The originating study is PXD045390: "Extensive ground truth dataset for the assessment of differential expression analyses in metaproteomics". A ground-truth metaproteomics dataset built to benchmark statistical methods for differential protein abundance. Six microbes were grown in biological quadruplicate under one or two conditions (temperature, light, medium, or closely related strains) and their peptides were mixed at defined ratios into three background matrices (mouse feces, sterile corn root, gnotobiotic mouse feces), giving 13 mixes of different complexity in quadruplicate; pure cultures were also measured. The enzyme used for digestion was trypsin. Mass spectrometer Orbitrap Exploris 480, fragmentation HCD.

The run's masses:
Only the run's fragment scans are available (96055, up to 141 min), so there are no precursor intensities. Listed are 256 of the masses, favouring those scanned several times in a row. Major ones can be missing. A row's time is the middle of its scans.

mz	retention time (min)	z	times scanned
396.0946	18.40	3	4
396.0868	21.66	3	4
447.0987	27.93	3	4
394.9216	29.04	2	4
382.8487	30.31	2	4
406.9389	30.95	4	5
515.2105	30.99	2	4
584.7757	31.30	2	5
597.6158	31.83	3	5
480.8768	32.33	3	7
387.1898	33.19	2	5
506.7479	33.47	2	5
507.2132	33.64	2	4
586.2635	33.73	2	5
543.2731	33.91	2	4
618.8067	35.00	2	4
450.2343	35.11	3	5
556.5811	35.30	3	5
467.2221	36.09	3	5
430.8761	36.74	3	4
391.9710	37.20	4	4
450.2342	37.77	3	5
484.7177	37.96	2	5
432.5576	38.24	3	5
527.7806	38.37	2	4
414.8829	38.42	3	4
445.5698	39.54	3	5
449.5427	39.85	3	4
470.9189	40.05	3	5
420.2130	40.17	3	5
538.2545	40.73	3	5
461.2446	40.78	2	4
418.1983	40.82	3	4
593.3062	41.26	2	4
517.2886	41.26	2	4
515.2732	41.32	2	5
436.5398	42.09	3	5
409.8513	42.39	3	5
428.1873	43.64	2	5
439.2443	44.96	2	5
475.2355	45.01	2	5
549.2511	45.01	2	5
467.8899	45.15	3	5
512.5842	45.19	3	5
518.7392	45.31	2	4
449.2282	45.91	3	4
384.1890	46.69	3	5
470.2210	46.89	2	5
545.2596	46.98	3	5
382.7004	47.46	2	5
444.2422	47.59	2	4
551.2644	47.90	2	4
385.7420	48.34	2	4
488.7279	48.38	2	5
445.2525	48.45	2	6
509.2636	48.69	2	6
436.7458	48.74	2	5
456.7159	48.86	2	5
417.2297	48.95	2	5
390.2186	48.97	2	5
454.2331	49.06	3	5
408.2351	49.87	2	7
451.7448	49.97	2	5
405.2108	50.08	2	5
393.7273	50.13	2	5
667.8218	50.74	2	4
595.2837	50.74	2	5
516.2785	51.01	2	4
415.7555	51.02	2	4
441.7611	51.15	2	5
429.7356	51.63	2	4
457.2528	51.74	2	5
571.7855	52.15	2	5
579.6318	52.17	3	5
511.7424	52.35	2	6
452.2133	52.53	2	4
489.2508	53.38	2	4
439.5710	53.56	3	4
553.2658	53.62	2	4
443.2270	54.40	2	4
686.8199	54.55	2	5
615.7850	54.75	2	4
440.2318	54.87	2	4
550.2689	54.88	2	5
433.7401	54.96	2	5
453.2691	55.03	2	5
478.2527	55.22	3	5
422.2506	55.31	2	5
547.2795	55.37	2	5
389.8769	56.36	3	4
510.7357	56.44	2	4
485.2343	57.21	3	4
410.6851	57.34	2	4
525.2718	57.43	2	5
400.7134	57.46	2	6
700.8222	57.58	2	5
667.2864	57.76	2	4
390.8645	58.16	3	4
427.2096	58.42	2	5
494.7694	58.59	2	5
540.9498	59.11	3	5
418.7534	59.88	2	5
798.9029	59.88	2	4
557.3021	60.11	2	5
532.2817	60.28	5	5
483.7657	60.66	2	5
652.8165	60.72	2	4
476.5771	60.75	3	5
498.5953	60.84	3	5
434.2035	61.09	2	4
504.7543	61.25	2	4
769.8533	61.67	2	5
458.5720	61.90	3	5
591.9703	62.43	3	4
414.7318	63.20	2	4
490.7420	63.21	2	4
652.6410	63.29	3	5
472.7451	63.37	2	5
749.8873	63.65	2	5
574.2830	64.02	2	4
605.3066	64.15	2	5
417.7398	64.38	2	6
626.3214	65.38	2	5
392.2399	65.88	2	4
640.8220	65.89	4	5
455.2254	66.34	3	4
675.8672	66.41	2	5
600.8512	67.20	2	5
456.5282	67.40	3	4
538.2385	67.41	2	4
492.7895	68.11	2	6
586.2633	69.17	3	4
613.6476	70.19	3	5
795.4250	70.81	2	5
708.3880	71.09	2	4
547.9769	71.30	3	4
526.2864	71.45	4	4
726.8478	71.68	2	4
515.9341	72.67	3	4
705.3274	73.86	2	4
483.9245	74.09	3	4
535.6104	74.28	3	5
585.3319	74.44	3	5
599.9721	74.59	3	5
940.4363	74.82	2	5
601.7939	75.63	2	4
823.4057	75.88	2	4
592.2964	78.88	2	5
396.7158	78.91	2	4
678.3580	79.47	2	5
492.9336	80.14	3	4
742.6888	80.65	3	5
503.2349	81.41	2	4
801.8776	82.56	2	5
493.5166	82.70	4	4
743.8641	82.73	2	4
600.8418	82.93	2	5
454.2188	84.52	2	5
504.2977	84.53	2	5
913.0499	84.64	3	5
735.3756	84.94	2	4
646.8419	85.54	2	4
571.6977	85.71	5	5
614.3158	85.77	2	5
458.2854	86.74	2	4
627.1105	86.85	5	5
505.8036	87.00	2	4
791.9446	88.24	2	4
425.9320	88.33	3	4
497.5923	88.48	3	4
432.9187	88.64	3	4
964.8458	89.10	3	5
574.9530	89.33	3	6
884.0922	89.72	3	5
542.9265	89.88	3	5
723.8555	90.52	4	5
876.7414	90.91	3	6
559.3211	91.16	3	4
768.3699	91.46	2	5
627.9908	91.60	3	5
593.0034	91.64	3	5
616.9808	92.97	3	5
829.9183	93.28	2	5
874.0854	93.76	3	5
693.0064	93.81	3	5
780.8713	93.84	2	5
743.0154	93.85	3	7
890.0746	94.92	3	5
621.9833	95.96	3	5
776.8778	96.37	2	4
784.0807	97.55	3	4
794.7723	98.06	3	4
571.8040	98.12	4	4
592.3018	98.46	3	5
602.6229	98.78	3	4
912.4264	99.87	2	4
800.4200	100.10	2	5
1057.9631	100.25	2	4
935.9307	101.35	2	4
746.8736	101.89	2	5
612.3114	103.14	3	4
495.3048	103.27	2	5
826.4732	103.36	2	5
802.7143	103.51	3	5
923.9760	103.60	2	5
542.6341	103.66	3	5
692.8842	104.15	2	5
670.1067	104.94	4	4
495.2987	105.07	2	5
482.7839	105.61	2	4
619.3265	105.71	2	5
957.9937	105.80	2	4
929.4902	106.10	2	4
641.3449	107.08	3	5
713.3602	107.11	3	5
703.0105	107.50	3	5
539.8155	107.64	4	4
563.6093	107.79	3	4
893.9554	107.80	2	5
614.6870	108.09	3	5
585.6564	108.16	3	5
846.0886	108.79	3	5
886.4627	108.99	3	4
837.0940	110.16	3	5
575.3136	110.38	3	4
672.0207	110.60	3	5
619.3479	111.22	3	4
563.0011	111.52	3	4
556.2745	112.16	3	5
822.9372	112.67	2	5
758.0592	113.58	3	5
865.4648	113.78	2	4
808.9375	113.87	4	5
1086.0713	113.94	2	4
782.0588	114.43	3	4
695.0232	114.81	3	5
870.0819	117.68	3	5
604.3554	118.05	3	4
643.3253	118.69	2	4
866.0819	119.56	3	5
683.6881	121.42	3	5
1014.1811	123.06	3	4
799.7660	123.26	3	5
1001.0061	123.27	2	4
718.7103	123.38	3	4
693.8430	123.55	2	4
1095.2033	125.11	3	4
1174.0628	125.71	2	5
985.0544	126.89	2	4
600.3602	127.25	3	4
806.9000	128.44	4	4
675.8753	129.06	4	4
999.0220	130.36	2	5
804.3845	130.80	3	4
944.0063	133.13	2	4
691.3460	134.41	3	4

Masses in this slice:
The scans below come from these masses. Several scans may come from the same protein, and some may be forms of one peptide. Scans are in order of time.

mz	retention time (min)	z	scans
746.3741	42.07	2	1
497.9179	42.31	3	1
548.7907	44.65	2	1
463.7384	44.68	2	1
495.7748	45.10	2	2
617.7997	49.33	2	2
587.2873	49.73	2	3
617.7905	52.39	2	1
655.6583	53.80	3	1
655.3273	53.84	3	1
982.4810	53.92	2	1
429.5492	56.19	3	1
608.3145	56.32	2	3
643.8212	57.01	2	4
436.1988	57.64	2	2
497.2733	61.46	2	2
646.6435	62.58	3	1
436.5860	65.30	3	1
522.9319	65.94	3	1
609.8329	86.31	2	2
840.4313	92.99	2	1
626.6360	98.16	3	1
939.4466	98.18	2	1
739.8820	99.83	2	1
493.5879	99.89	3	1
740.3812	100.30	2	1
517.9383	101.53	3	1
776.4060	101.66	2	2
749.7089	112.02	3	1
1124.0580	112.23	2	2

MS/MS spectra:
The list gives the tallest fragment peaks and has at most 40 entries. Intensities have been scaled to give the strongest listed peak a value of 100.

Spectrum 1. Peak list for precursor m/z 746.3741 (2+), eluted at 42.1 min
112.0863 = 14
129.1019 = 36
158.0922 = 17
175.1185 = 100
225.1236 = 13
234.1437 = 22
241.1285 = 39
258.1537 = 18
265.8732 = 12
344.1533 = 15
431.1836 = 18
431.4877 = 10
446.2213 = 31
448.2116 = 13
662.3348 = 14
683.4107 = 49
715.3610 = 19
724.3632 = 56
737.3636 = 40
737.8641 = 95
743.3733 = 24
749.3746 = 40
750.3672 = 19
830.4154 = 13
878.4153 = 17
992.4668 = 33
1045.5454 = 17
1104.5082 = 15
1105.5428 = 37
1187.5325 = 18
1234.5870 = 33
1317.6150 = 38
Marked peaks:
175.1185: y1
737.8641: precursor-NH3^2+
737.3636: precursor-H2O^2+
749.3746: y7
241.1285: b2-NH3
1317.6150: b12
1105.5428: y10
1234.5870: y11
992.4668: y9
743.3733: b6
431.1836: y4-NH3
258.1537: b2
878.4153: y8
158.0922: y1-NH3
344.1533: y3-NH3
112.0863: immonium R-NH3
662.3348: y6
448.2116: y4
Peptide matches:
* TREINESLTSGER: secure, 99%

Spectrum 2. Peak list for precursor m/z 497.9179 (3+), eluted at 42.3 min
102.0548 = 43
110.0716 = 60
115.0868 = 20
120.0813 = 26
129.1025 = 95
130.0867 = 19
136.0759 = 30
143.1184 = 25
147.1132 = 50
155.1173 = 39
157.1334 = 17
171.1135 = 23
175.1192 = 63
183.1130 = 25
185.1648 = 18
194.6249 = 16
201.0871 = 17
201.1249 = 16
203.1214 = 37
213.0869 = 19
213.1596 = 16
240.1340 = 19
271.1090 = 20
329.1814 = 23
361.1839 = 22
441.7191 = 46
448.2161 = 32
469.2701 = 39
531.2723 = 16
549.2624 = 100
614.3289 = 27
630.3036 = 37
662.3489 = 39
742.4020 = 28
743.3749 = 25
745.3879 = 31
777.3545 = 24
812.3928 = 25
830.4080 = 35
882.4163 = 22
Same neutral mass as scan 1, at another charge and at about the same time. Shared peaks include that scan's b6, y1, y4 and y6.
Marked peaks:
549.2624: y5
175.1192: y1
102.0548: immonium E
662.3489: y6
830.4080: b7
448.2161: y4
614.3289: b5
812.3928: b7-H2O
743.3749: b6
361.1839: y3
Peptide matches:
* TREINESLTSGER: secure, 99%

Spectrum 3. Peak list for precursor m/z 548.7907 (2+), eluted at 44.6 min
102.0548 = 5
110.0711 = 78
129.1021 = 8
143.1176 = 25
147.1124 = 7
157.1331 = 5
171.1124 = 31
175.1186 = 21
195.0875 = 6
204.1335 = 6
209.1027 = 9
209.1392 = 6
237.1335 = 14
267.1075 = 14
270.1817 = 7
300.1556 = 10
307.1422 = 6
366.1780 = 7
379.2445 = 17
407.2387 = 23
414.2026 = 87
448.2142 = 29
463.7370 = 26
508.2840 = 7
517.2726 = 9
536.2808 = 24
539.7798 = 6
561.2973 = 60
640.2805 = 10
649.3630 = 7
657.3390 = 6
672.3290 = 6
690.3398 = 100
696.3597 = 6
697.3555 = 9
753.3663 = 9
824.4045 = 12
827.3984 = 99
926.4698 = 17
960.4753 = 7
Marked peaks:
690.3398: y6
827.3984: y7
414.2026: y7^2+
110.0711: immonium H
561.2973: y5
171.1124: b2
448.2142: y4
463.7370: y8^2+
143.1176: a2
536.2808: b5
407.2387: b4
175.1186: y1
379.2445: a4
926.4698: y8
237.1335: int(VH)
267.1075: int(HE)
300.1556: int(ELG)
649.3630: b6
270.1817: b3
508.2840: a5
366.1780: int(VHE)
672.3290: y6-H2O
209.1392: int(VH-CO)
539.7798: precursor-H2O^2+
102.0548: immonium E
Peptide matches:
* GLVHELGSER: secure, 99%

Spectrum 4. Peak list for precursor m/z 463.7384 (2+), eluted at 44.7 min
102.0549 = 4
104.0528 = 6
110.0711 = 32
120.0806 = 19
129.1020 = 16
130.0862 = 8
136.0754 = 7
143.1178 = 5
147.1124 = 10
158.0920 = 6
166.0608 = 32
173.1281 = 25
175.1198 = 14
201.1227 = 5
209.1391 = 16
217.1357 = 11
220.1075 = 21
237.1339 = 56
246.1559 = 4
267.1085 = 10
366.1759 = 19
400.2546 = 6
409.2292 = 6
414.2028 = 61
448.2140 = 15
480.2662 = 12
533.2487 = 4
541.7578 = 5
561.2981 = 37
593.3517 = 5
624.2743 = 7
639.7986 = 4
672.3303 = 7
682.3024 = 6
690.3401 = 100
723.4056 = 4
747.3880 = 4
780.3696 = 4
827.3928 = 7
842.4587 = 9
Against scan 3, this peptide measures about 170.10 Da lighter. Shared peaks include that scan's y1, y4, y5, y6, y7 and y7^2+. Moved by the same mass: that scan's b4 to 237.1339 (b2 here), b5 to 366.1759 (b3 here).
Marked peaks:
690.3401: y6
414.2028: y7^2+
237.1339: b2
561.2981: y5
110.0711: immonium H
366.1759: b3
209.1391: a2
448.2140: y4
175.1198: y1
267.1085: int(HE)
827.3928: y7
672.3303: y6-H2O
158.0920: y1-NH3
102.0549: immonium E
Peptide matches:
* VHELGSER: secure, 99%

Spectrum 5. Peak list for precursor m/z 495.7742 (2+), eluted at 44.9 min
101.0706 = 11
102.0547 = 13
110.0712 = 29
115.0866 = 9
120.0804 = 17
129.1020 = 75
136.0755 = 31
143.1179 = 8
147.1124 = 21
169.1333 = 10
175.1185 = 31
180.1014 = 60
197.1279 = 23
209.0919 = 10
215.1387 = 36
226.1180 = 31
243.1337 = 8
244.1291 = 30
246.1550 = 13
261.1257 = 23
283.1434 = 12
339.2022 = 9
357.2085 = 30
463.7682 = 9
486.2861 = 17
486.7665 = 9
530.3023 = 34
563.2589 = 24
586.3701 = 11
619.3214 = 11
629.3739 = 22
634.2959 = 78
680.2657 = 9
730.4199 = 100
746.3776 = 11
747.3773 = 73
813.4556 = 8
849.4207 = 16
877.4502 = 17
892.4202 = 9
Marked peaks:
730.4199: y7
530.3023: y5
175.1185: y1
197.1279: b2-CH4SO
261.1257: b2
629.3739: y6
877.4502: y8
101.0706: immonium Q
486.7665: precursor-H2O^2+
813.4556: y8-CH4SO
Peptide matches:
* IM(ox)TVGQAVR: secure, 99%

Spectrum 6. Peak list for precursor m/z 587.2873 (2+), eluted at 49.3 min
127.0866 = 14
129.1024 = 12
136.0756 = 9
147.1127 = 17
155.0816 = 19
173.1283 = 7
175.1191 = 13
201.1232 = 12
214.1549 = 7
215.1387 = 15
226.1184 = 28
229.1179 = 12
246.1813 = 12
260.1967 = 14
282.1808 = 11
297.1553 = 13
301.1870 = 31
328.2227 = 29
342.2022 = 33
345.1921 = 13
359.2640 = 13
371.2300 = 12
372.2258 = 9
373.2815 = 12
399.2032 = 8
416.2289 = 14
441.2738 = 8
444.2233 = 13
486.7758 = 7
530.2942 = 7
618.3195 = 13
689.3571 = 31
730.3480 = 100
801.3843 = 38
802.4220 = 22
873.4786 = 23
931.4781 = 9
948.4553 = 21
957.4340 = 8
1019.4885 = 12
Marked peaks:
730.3480: y7
801.3843: y8
226.1184: b3
948.4553: y9
155.0816: b2
416.2289: a5
127.0866: a2
175.1191: y1
444.2233: b5
1019.4885: y10
Peptide matches:
* GPAFAPANDASR: probable, 90%
Likely co-fragmented peptide: ISVAIAAEKDR/2 at m/z 586.84, with b2 201.1232, b4 371.2300, y5 618.3195, y6 689.3571, y8 873.4786

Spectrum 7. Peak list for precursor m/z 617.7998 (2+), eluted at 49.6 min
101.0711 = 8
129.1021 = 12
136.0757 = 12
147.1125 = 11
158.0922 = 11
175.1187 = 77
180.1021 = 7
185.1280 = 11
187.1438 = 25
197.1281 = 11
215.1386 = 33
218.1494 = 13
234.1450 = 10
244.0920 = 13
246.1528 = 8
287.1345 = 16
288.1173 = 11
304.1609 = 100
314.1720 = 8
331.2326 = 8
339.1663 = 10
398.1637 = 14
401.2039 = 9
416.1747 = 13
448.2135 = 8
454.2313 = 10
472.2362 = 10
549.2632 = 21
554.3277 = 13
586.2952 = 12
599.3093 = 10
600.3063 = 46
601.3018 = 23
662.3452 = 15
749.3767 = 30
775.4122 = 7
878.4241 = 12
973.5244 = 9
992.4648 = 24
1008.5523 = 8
Relative to scan 2, the neutral mass is about 257.15 Da lighter. Recurring here: that scan's y1, y4, y5 and y6.
Marked peaks:
304.1609: y2
175.1187: y1
215.1386: a2
749.3767: y7
992.4648: y9
549.2632: y5
287.1345: y2-NH3
662.3452: y6
244.0920: int(NE)
878.4241: y8
158.0922: y1-NH3
339.1663: b3-H2O
448.2135: y4
Peptide matches:
* EINESLTSGER: secure, 99%

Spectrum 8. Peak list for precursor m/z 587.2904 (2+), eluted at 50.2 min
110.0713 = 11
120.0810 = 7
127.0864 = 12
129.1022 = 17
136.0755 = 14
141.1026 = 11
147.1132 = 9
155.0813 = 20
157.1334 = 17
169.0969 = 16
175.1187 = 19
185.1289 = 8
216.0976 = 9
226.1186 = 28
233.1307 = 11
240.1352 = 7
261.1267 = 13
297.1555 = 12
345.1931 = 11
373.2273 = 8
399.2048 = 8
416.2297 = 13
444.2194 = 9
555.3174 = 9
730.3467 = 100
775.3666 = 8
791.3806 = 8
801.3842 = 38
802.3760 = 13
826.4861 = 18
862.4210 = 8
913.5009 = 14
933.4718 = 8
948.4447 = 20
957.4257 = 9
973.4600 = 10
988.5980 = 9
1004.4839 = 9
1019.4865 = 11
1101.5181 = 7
The same precursor as scan 6. Shared peaks include scan 6's b2, b3, b5, y1, y7, y8, y9 and y10.
Marked peaks:
730.3467: y7
801.3842: y8
226.1186: b3
155.0813: b2
948.4447: y9
175.1187: y1
169.0969: int(PA)
416.2297: a5
127.0864: a2
1019.4865: y10
141.1026: int(PA-CO)
444.2194: b5
120.0810: immonium F
240.1352: int(APA)
Peptide matches:
* GPAFAPANDASR: probable, 90%

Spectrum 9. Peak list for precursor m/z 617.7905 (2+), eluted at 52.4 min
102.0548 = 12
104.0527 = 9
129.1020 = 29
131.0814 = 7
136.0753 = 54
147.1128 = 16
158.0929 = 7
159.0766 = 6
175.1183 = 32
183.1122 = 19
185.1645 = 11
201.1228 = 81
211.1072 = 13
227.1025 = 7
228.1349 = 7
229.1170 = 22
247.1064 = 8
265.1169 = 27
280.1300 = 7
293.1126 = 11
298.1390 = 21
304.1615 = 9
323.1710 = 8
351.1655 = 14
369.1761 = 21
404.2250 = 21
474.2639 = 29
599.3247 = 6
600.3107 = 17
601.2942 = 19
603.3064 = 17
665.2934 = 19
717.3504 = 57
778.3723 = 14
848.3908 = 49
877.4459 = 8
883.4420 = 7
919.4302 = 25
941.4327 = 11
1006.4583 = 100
Marked peaks:
1006.4583: y9
201.1228: a2
717.3504: y6
848.3908: y7
175.1183: y1
474.2639: y4
919.4302: y8
229.1170: b2
298.1390: b3-H2O
369.1761: b4-H2O
603.3064: y5
211.1072: b2-H2O
102.0548: a1
104.0527: immonium M
304.1615: y2
158.0929: y1-NH3
131.0814: int(SA-CO)
159.0766: int(SA)
Peptide matches:
* EVSAMNEGIER: secure, 99%

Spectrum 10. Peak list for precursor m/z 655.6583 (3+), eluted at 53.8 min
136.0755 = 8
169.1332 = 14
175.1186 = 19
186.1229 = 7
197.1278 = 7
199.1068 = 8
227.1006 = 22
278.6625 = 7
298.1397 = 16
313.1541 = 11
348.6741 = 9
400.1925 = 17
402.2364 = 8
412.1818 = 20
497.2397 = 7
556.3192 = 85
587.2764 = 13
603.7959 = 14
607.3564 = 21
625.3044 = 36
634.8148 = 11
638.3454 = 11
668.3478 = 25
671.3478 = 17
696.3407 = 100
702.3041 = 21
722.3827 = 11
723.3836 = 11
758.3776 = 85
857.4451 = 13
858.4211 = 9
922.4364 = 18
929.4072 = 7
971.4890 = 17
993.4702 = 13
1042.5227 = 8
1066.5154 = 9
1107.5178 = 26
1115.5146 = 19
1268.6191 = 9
Marked peaks:
696.3407: b7
758.3776: y7
556.3192: y5
625.3044: b6
1107.5178: b11
668.3478: a7
227.1006: int(PE)
412.1818: int(DAPQ)
175.1186: y1
922.4364: b9
400.1925: b4
671.3478: y6
971.4890: y9
298.1397: int(APE)
603.7959: b12^2+
169.1332: int(PV-CO)
993.4702: b10
857.4451: y8
634.8148: y12^2+
313.1541: b6^2+
1268.6191: y12
348.6741: b7^2+
1042.5227: y10
199.1068: int(PE-CO)
197.1278: int(PV)
278.6625: y5^2+
Peptide matches:
* RGDAPQAPEANVSDPVNAR selected as M+1: secure, 99%

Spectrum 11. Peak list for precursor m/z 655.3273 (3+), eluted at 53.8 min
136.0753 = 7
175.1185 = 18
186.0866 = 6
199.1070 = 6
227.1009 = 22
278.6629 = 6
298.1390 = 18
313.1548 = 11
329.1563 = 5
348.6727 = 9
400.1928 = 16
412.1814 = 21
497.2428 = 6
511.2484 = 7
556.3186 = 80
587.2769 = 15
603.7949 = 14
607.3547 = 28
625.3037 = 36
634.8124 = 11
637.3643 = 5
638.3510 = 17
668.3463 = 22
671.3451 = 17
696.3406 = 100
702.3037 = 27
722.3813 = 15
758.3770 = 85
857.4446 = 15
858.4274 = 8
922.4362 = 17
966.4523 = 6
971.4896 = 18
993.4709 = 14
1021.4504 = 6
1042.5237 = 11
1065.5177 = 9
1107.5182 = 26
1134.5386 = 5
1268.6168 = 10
Marked peaks:
696.3406: b7
758.3770: y7
556.3186: y5
625.3037: b6
1107.5182: b11
668.3463: a7
227.1009: int(PE)
412.1814: int(DAPQ)
971.4896: y9
175.1185: y1
298.1390: int(APE)
671.3451: y6
922.4362: b9
400.1928: b4
857.4446: y8
603.7949: b12^2+
993.4709: b10
313.1548: b6^2+
1042.5237: y10
634.8124: y12^2+
1268.6168: y12
348.6727: b7^2+
511.2484: int(PEANV)
199.1070: int(PE-CO)
186.0866: int(AN)
278.6629: y5^2+
497.2428: b5
329.1563: b3
Peptide matches:
* RGDAPQAPEANVSDPVNAR: secure, 99%
Likely co-fragmented peptide: SRVEDDVGYLR/2 at m/z 654.83, with b5 587.2769, y5 607.3547, b6 702.3037, y6 722.3813, y8 966.4523, b9 1021.4504, y9 1065.5177, b10 1134.5386

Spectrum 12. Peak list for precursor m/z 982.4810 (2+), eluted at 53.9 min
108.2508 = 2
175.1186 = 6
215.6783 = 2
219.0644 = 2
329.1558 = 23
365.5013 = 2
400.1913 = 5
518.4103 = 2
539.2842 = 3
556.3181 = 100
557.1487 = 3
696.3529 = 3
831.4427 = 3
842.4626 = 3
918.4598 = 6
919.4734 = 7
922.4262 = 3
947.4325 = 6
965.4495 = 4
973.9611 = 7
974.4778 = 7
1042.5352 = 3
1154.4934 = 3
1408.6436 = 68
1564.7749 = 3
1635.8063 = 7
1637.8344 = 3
Same neutral mass as scan 11, at another charge and at about the same time. Shared peaks include scan 11's b3, b4, b7, b9, y1, y5 and y10.
Marked peaks:
556.3181: y5
1408.6436: b14
329.1558: b3
973.9611: precursor-NH3^2+
1635.8063: y16
175.1186: y1
400.1913: b4
1042.5352: y10
922.4262: b9
696.3529: b7
1564.7749: y15
539.2842: y5-NH3
Peptide matches:
* RGDAPQAPEANVSDPVNAR: probable, 90%

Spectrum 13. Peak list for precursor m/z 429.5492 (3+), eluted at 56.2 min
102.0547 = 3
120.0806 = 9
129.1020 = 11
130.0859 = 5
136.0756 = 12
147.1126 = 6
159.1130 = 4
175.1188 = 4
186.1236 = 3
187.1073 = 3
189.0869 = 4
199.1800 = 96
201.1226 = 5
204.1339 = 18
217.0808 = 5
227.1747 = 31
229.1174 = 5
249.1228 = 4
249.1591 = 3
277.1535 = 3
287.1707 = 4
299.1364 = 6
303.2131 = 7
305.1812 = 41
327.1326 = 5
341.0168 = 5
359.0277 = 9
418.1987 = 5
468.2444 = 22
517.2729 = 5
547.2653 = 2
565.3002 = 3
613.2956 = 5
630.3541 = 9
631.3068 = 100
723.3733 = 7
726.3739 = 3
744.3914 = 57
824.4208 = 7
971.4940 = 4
Marked peaks:
120.0806: immonium F
723.3733: y6
303.2131: y2
824.4208: y7
159.1130: a2
175.1188: y1
971.4940: y8
102.0547: immonium E
187.1073: b2
565.3002: y4
Peptide matches:
* VSEFTSAFDKR: probable, 90%

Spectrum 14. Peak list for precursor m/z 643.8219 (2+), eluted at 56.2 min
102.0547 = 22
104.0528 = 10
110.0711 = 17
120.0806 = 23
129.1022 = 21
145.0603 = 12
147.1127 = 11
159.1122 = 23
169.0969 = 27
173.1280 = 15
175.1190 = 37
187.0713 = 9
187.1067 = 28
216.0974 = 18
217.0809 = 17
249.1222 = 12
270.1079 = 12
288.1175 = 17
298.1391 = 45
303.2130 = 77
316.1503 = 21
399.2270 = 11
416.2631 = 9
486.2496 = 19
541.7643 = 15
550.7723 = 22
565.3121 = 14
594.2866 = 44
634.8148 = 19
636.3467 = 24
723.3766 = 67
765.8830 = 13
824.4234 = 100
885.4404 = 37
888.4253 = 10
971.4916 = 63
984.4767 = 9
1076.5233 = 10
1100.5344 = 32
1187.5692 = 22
Same neutral mass as scan 13, at another charge and at about the same time. The peaks in common include scan 13's b2, y1, y2, y4, y6, y7 and y8.
Marked peaks:
824.4234: y7
303.2130: y2
723.3766: y6
971.4916: y8
298.1391: b3-H2O
594.2866: y10^2+
175.1190: y1
1100.5344: y9
187.1067: b2
169.0969: b2-H2O
636.3467: y5
159.1122: a2
120.0806: immonium F
1187.5692: y10
102.0547: immonium E
550.7723: y9^2+
316.1503: b3
634.8148: precursor-H2O^2+
486.2496: y8^2+
217.0809: int(SE)
541.7643: y9-H2O^2+
565.3121: y4
249.1222: int(FT)
Peptide matches:
* VSEFTSAFDKR: secure, 99%

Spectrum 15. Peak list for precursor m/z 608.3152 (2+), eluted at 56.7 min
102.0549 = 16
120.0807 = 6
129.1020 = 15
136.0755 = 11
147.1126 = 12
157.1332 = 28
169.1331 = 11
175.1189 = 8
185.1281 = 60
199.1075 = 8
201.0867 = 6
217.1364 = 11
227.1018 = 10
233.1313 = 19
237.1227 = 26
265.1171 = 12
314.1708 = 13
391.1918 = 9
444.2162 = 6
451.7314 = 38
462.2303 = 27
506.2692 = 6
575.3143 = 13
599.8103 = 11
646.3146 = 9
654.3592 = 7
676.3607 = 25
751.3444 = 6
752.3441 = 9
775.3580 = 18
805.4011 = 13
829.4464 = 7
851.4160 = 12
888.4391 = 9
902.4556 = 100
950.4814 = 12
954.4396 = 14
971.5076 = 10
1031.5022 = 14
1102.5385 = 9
Marked peaks:
902.4556: y8
185.1281: b2
451.7314: y8^2+
157.1332: a2
462.2303: y4
676.3607: y6
102.0549: immonium E
1031.5022: y9
575.3143: y5
314.1708: b3
805.4011: y7
227.1018: int(EP)
1102.5385: y10
391.1918: y3
175.1189: y1
199.1075: int(EP-CO)
444.2162: y4-H2O
201.0867: int(AE)
Peptide matches:
* LAEPETIASER: secure, 99%

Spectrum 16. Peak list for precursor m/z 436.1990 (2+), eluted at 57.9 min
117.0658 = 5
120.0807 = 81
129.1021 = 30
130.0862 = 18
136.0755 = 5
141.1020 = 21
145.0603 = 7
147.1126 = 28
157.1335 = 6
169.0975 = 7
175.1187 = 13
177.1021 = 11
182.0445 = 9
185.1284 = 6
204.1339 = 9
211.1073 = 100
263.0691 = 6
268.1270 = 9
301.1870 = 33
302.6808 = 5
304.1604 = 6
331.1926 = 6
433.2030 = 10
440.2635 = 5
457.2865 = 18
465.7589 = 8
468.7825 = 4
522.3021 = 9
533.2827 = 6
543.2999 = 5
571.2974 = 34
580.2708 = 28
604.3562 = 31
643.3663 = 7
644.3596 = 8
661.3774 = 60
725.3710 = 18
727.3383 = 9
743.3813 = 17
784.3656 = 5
Marked peaks:
120.0807: immonium F
580.2708: y4
175.1187: y1
433.2030: y3
727.3383: y5
145.0603: b2
304.1604: y2
117.0658: a2
784.3656: y6
Peptide matches:
* SGFFEER: secure, 99%

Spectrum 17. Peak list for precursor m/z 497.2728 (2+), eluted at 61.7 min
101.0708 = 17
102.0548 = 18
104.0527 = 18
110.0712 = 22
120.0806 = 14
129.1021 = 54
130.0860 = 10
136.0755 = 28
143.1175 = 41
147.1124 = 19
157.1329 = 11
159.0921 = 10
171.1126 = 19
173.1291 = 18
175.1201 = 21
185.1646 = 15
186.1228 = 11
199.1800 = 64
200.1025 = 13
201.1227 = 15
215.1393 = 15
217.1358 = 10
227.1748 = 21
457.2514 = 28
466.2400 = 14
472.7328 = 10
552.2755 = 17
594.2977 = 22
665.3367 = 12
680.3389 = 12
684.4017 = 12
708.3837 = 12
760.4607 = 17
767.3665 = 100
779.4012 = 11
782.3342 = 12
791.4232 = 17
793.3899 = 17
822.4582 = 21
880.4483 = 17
Marked peaks:
767.3665: y6
199.1800: a2
227.1748: b2
175.1201: y1
102.0548: immonium E
552.2755: y4
880.4483: y7
101.0708: immonium Q
120.0806: immonium F
680.3389: y5
Peptide matches:
* LLSQFETR: secure, 98%
Likely co-fragmented peptide: IEEGLGPQAQYAGR/3 at m/z 496.92, with y4 466.2400, y5 594.2977, y6 665.3367, y7 793.3899

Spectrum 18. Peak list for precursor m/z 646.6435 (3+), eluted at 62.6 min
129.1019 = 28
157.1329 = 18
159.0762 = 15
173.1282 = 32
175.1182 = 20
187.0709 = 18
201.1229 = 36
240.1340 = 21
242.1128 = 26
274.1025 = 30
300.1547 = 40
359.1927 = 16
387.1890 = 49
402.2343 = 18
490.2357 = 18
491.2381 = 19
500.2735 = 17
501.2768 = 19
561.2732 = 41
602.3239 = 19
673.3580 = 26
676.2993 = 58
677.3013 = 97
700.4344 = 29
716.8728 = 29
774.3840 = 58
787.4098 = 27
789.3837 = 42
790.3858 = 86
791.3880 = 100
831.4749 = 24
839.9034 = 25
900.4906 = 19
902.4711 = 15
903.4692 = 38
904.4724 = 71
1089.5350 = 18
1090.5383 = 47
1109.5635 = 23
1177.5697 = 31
Marked peaks:
774.3840: y14^2+
716.8728: y13^2+
787.4098: y7
242.1128: b3-H2O
673.3580: y6
839.9034: y15^2+
175.1182: y1
900.4906: y8
602.3239: y5
159.0762: b2
Peptide matches:
* ASTMDSSTEKLNAALNER: secure, 99%

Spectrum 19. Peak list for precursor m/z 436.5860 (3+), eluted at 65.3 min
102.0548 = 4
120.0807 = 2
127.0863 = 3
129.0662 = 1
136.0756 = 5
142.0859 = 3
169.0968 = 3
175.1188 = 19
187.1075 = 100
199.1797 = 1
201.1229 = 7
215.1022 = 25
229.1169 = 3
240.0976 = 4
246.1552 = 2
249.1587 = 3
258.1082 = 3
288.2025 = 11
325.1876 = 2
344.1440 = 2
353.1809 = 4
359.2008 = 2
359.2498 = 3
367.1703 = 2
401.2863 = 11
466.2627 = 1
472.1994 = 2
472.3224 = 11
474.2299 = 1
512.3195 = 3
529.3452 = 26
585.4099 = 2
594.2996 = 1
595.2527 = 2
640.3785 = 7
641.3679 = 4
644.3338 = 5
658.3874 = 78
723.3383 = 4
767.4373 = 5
Marked peaks:
175.1188: y1
472.3224: y4
102.0548: immonium E
723.3383: b6
246.1552: y2
367.1703: b3
585.4099: y5
594.2996: b5
Peptide matches:
* THQLNEILIAR: probable, 90%

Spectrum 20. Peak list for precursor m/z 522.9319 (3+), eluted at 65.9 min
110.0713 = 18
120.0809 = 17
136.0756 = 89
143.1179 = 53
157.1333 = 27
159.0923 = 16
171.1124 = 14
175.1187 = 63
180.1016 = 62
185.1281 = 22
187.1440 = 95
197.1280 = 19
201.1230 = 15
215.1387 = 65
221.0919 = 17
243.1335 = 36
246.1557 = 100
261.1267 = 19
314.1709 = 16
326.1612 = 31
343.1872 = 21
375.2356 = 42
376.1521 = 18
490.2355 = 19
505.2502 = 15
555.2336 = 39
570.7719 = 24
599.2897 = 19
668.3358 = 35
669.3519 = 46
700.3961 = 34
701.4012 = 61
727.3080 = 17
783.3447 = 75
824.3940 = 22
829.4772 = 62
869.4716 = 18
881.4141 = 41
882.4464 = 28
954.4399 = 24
Marked peaks:
215.1387: a2
175.1187: y1
243.1335: b2
954.4399: y8
570.7719: y10^2+
110.0713: immonium H
727.3080: y6
314.1709: b3
Peptide matches:
* LEALSVNLNDHGER: probable, 90%

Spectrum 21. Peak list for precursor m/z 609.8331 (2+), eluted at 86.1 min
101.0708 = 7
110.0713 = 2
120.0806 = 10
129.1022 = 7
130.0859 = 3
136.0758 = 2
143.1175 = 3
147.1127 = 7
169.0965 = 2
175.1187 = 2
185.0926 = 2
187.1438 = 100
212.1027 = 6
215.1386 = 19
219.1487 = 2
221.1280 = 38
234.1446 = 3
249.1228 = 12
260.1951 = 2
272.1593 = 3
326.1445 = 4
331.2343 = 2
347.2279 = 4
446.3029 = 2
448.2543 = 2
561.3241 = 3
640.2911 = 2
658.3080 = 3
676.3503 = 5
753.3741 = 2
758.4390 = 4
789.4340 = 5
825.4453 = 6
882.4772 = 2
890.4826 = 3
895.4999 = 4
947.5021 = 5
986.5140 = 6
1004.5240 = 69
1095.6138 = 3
Marked peaks:
187.1438: a2
1004.5240: y10
215.1386: b2
147.1127: y1
129.1022: y1-H2O
986.5140: y10-H2O
676.3503: y6
947.5021: y9
789.4340: y7
347.2279: y3
561.3241: y5
234.1446: y2
890.4826: y8
130.0859: y1-NH3
272.1593: b3
Peptide matches:
* TIGGTLDDVLSK: secure, 99%
Likely co-fragmented peptide: TFVDPNNPDDVKTVHALQDAIK/4 at m/z 610.06, with b2 249.1228, y2 260.1951, y3 331.2343, y7 758.4390, y8 895.4999, y10 1095.6138

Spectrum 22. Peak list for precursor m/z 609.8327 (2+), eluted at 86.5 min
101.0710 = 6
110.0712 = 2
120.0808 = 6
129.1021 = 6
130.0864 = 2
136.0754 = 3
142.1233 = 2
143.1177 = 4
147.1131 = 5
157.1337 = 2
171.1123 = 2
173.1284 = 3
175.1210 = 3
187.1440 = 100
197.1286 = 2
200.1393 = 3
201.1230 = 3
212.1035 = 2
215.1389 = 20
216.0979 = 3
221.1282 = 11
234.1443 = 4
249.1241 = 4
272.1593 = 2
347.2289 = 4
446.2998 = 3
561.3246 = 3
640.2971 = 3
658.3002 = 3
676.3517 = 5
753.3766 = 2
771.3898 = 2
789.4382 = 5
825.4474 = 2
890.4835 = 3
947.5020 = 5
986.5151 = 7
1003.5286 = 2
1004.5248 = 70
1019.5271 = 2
Same precursor as scan 21 and at about the same time. The peaks in common include that scan's y2, y3, y5, y6, y7, y8, y9 and y10.
Marked peaks:
187.1440: a2
1004.5248: y10
215.1389: b2
986.5151: y10-H2O
129.1021: y1-H2O
676.3517: y6
947.5020: y9
147.1131: y1
789.4382: y7
143.1177: int(IG-CO)
347.2289: y3
234.1443: y2
173.1284: int(LS-CO)
561.3246: y5
890.4835: y8
446.2998: y4
216.0979: int(GGT)
201.1230: int(LS)
130.0864: y1-NH3
272.1593: b3
171.1123: int(IG)
197.1286: b2-H2O
Peptide matches:
* TIGGTLDDVLSK: secure, 99%

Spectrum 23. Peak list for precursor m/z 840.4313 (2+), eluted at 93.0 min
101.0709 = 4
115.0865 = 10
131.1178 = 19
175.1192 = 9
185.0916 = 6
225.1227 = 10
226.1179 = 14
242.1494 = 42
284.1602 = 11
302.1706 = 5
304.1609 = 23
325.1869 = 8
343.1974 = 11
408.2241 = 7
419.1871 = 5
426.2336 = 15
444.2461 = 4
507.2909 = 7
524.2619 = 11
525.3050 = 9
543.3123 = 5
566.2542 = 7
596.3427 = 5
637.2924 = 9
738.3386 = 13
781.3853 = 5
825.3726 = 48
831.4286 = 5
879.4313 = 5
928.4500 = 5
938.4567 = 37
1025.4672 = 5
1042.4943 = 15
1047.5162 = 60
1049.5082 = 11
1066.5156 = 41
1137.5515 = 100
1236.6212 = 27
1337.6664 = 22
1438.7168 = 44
Marked peaks:
1137.5515: y10
825.3726: y7
1438.7168: y13
242.1494: b2
1066.5156: y9
938.4567: y8
1236.6212: y11
304.1609: y2
1337.6664: y12
426.2336: b4-H2O
738.3386: y6
284.1602: int(TTV-H2O)
343.1974: b3
225.1227: b2-NH3
175.1192: y1
637.2924: y5
525.3050: b5-H2O
325.1869: b3-H2O
566.2542: y4
596.3427: b6-H2O
831.4286: precursor-H2O^2+
543.3123: b5
419.1871: y3
302.1706: int(TTV)
101.0709: immonium Q
444.2461: b4
Peptide matches:
* LQTTVAQLSTAFDER: secure, 99%

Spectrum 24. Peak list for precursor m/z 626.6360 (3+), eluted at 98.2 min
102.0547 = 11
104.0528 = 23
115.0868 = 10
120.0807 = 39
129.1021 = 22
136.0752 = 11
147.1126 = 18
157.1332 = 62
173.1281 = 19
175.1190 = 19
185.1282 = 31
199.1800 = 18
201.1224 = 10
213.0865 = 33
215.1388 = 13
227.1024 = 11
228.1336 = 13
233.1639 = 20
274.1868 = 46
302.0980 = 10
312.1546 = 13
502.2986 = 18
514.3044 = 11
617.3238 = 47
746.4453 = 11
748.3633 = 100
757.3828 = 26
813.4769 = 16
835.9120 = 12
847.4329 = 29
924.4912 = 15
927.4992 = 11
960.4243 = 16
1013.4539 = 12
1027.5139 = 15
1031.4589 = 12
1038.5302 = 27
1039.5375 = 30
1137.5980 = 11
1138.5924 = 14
Marked peaks:
748.3633: y6
617.3238: y5
274.1868: y2
847.4329: y7
104.0528: immonium M
175.1190: y1
502.2986: y4
960.4243: b9
312.1546: b3-NH3
1013.4539: b10-H2O
1031.4589: b10
302.0980: int(ADD)
Peptide matches:
* QSLQTTADDAVMDLDVR: probable, 90%

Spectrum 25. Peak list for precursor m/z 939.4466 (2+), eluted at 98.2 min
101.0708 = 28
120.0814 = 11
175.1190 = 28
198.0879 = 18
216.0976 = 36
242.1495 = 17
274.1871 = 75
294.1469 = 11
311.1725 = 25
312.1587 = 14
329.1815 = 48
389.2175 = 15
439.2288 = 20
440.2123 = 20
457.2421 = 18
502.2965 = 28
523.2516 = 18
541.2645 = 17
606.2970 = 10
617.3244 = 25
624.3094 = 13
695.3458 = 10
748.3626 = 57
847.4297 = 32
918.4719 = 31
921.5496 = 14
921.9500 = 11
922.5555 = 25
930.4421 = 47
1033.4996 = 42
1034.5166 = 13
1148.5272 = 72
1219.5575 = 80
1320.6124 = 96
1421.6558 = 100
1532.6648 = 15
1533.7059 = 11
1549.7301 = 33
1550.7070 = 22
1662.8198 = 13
Same neutral mass as scan 24, in a different charge state and at about the same time. Recurring here: that scan's y1, y2, y4, y5, y6 and y7.
Marked peaks:
1421.6558: y13
1320.6124: y12
1219.5575: y11
274.1871: y2
1148.5272: y10
748.3626: y6
329.1815: b3
930.4421: precursor-H2O^2+
1033.4996: y9
216.0976: b2
1549.7301: y14
847.4297: y7
918.4719: y8
502.2965: y4
101.0708: a1
175.1190: y1
617.3244: y5
311.1725: b3-H2O
440.2123: b4-NH3
439.2288: b4-H2O
198.0879: b2-H2O
457.2421: b4
541.2645: b5-NH3
242.1495: int(LQ)
389.2175: y3
312.1587: b3-NH3
1662.8198: y15
Peptide matches:
* QSLQTTADDAVMDLDVR: secure, 99%

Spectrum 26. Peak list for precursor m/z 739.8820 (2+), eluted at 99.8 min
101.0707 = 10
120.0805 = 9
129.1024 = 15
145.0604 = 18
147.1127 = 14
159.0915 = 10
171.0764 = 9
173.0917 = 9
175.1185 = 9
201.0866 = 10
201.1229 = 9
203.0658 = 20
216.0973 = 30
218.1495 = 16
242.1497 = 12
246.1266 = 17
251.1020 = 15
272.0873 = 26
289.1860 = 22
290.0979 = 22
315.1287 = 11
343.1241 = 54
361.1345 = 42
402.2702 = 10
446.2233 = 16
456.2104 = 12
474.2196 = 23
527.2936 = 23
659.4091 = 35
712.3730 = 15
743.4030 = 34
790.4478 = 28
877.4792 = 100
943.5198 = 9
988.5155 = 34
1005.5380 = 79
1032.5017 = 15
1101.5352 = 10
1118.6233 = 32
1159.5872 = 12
Marked peaks:
877.4792: y9
1005.5380: y10
343.1241: b4-H2O
361.1345: b4
659.4091: y7
988.5155: y10-NH3
1118.6233: y11
790.4478: y8
272.0873: b3-H2O
474.2196: b5
290.0979: b3
289.1860: y3
203.0658: b2
446.2233: a5
218.1495: y2
129.1024: y1-H2O
147.1127: y1
242.1497: int(LQ)
456.2104: b5-H2O
101.0707: immonium Q
402.2702: y4
201.1229: y2-NH3
Peptide matches:
* SDSALQSMGSLLAAK: secure, 99%
Likely co-fragmented peptide: SGAAESLQAELSESLPDIDRK/3 at m/z 739.37, with b2 145.0604, b3 216.0973, y6 743.4030, y8 943.5198, y10 1159.5872

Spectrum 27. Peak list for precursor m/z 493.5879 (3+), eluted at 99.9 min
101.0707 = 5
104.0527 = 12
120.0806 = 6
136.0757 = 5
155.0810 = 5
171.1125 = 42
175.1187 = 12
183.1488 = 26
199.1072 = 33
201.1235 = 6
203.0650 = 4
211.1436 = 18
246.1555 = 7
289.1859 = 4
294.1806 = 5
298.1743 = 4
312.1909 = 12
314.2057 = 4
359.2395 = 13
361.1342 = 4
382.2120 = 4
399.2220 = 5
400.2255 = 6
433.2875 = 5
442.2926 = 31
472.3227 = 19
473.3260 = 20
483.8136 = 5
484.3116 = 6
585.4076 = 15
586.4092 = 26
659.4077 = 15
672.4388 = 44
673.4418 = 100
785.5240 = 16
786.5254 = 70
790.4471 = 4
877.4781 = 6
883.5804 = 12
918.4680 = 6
Same neutral mass as scan 26, in a different charge state and at about the same time. Recurring here: that scan's b2, b4, y3, y7, y8 and y9.
Marked peaks:
659.4077: y7
104.0527: immonium M
201.1235: y2-NH3
877.4781: y9
101.0707: immonium Q
289.1859: y3
203.0650: b2
361.1342: b4
790.4471: y8
Peptide matches:
* SDSALQSMGSLLAAK: probable, 90%
Likely co-fragmented peptide: TPLSLLLAR/2 at m/z 492.32, with y1 175.1187, b2 199.1072, y2 246.1555, b3 312.1909, y3 359.2395, b4 399.2220, y4 472.3227, y5 585.4076, y6 672.4388, y7 785.5240

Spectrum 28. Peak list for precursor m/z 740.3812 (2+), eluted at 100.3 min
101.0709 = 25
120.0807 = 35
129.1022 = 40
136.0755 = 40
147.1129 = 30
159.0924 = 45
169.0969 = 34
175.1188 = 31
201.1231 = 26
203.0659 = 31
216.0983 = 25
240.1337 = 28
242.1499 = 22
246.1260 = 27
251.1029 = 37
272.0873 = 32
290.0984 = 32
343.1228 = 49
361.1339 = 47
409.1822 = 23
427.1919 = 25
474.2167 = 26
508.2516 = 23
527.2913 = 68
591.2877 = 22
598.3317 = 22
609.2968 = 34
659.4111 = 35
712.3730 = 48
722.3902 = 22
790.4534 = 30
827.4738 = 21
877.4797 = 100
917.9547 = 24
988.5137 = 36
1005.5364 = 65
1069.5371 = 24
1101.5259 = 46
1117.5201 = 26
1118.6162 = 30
Marked peaks:
877.4797: y9
1005.5364: y10
343.1228: b4-H2O
361.1339: b4
129.1022: y1-H2O
988.5137: y10-NH3
659.4111: y7
272.0873: b3-H2O
290.0984: b3
203.0659: b2
147.1129: y1
790.4534: y8
1118.6162: y11
474.2167: b5
201.1231: y2-NH3
216.0983: int(QS)
101.0709: immonium Q
242.1499: int(LQ)
Peptide matches:
* SDSALQSMGSLLAAK selected as M+1: secure, 99%

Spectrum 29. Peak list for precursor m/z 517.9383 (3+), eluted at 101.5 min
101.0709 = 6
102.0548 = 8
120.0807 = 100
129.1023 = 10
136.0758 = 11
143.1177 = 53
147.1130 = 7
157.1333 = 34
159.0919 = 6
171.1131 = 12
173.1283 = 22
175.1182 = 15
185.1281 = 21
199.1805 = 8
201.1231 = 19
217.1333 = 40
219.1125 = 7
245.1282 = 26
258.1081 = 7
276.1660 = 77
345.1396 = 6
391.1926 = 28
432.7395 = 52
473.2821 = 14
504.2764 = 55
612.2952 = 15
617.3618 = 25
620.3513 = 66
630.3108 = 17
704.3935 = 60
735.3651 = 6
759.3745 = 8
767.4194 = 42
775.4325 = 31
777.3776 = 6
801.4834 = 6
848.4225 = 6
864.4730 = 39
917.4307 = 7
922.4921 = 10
Marked peaks:
120.0807: immonium F
276.1660: y2
704.3935: y6
504.2764: y4
157.1333: a2
775.4325: y7
391.1926: y3
617.3618: y5
173.1283: int(SL-CO)
185.1281: b2
201.1231: int(SL)
630.3108: b7
175.1182: y1
612.2952: b7-H2O
922.4921: y8
102.0548: immonium E
258.1081: int(GEA)
917.4307: b10-H2O
219.1125: int(AF)
345.1396: int(SGEA)
777.3776: b8
Peptide matches:
* LATSGEAFASLIDTR: secure, 99%

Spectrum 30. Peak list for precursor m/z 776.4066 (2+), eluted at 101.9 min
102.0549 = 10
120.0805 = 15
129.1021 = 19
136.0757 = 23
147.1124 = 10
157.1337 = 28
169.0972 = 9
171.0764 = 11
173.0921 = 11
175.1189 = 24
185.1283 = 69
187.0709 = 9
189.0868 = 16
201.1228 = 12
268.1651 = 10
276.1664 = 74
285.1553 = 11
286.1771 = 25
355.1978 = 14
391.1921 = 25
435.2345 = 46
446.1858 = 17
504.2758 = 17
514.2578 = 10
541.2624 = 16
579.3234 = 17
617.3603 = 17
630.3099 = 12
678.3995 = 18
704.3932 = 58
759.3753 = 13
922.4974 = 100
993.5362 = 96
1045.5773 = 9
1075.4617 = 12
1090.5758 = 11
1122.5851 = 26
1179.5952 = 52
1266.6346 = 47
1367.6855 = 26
Same neutral mass as scan 29, in a different charge state and at about the same time. The peaks in common include that scan's b7, y1, y2, y3, y4, y5, y6 and y8.
Marked peaks:
922.4974: y8
993.5362: y9
276.1664: y2
185.1283: b2
704.3932: y6
1179.5952: y11
1266.6346: y12
157.1337: a2
1122.5851: y10
1367.6855: y13
286.1771: b3
391.1921: y3
175.1189: y1
504.2758: y4
617.3603: y5
189.0868: int(TS)
541.2624: b6-H2O
120.0805: immonium F
355.1978: b4-H2O
759.3753: b8-H2O
201.1228: int(SL)
630.3099: b7
173.0921: int(AT)
171.0764: int(TS-H2O)
102.0549: immonium E
268.1651: b3-H2O
187.0709: int(GE)
Peptide matches:
* LATSGEAFASLIDTR: secure, 99%

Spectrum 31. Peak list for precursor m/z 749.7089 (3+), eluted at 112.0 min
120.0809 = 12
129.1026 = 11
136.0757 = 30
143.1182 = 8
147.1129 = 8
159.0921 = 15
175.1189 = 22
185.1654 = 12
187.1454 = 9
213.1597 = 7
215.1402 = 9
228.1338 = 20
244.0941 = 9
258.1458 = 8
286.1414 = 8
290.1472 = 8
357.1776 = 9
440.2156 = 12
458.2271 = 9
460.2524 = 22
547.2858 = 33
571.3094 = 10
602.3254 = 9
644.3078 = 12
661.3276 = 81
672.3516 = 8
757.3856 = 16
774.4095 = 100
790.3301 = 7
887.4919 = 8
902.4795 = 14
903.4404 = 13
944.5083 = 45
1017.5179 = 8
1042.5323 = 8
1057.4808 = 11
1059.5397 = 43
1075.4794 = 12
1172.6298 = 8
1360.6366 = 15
Marked peaks:
774.4095: y7
661.3276: y6
944.5083: y9
1059.5397: y10
547.2858: y5
460.2524: y4
175.1189: y1
228.1338: b2
757.3856: y7-NH3
1360.6366: b14
1075.4794: b11
644.3078: y6-NH3
440.2156: b4-H2O
1057.4808: b11-H2O
571.3094: b5
187.1454: int(TL-CO)
244.0941: int(NE)
357.1776: b3
458.2271: b4
215.1402: int(TL)
290.1472: y2
1172.6298: y11
286.1414: int(IDG)
258.1458: int(SGI)
1042.5323: y10-NH3
672.3516: b6
887.4919: y8
Peptide matches:
* INETLTGGSDSIDGILNSGIDR: secure, 99%

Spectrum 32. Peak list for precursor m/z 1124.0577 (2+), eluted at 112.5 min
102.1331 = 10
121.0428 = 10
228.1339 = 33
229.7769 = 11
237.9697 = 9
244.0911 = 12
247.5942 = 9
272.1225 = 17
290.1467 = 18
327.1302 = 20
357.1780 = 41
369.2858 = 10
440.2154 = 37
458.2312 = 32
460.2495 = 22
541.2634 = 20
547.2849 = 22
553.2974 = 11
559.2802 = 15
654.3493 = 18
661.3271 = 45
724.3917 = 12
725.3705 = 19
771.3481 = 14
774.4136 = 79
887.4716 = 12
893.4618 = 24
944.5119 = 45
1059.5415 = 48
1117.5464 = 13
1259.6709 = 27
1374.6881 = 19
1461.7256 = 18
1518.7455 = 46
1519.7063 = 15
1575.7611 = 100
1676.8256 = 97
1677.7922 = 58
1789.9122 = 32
The same neutral mass as scan 31, in a different charge state and at about the same time. The peaks in common include scan 31's b4, y2, y4, y5, y6, y7, y9 and y10.
Marked peaks:
1575.7611: y16
1676.8256: y17
774.4136: y7
1059.5415: y10
1518.7455: y15
661.3271: y6
944.5119: y9
357.1780: b3
440.2154: b4-H2O
228.1339: b2
1789.9122: y18
458.2312: b4
1259.6709: y12
547.2849: y5
460.2495: y4
1374.6881: y13
290.1467: y2
654.3493: b6-H2O
1461.7256: y14
244.0911: int(NE)
553.2974: b5-H2O
Peptide matches:
* INETLTGGSDSIDGILNSGIDR: secure, 99%

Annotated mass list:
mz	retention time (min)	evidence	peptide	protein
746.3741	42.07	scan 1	TREINESLTSGER	Transmembrane protein (Q1MFY1)
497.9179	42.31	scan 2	TREINESLTSGER	Transmembrane protein (Q1MFY1)
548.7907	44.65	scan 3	GLVHELGSER	Transmembrane protein (Q1MFY1)
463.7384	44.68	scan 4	VHELGSER	Transmembrane protein (Q1MFY1)
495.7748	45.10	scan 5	IM(ox)TVGQAVR	Transmembrane protein (Q1MFY1)
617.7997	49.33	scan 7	EINESLTSGER	Transmembrane protein (Q1MFY1)
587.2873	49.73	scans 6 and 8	GPAFAPANDASR	Transmembrane protein (Q1MFY1)
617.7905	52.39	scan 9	EVSAMNEGIER	Transmembrane protein (Q1MFY1)
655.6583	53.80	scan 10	RGDAPQAPEANVSDPVNAR selected as M+1	Transmembrane protein (Q1MFY1)
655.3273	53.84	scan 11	RGDAPQAPEANVSDPVNAR	Transmembrane protein (Q1MFY1)
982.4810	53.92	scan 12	RGDAPQAPEANVSDPVNAR	Transmembrane protein (Q1MFY1)
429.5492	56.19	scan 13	VSEFTSAFDKR	Transmembrane protein (Q1MFY1)
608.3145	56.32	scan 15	LAEPETIASER	Transmembrane protein (Q1MFY1)
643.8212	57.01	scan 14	VSEFTSAFDKR	Transmembrane protein (Q1MFY1)
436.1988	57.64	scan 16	SGFFEER	Transmembrane protein (Q1MFY1)
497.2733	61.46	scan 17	LLSQFETR	Transmembrane protein (Q1MFY1)
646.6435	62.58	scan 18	ASTMDSSTEKLNAALNER	Transmembrane protein (Q1MFY1)
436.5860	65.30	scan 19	THQLNEILIAR	Transmembrane protein (Q1MFY1)
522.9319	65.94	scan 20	LEALSVNLNDHGER	Transmembrane protein (Q1MFY1)
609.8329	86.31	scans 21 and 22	TIGGTLDDVLSK	Transmembrane protein (Q1MFY1)
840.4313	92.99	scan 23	LQTTVAQLSTAFDER	Transmembrane protein (Q1MFY1)
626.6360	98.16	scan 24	QSLQTTADDAVMDLDVR	Transmembrane protein (Q1MFY1)
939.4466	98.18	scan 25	QSLQTTADDAVMDLDVR	Transmembrane protein (Q1MFY1)
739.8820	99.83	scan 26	SDSALQSMGSLLAAK	Transmembrane protein (Q1MFY1)
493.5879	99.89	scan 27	SDSALQSMGSLLAAK	Transmembrane protein (Q1MFY1)
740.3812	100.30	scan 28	SDSALQSMGSLLAAK selected as M+1	Transmembrane protein (Q1MFY1)
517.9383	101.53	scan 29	LATSGEAFASLIDTR	Transmembrane protein (Q1MFY1)
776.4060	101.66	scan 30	LATSGEAFASLIDTR	Transmembrane protein (Q1MFY1)
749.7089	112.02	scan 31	INETLTGGSDSIDGILNSGIDR	Transmembrane protein (Q1MFY1)
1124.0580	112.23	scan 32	INETLTGGSDSIDGILNSGIDR	Transmembrane protein (Q1MFY1)

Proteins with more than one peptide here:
- Scans 1, 2, 3, 4, 5, 6, 7, 8, 9, 10, 11, 12, 13, 14, 15, 16, 17, 18, 19, 20, 21, 22, 23, 24, 25, 26, 27, 28, 29, 30, 31 and 32: 21 peptides of Transmembrane protein (RL2654, Q1MFY1, Rhizobium johnstonii). These scans cover residues 35-53, 77-88, 189-208, 210-220, 252-261, 297-311, 319-333, 356-431, 445-494 and 509-530 of its 2375 residues.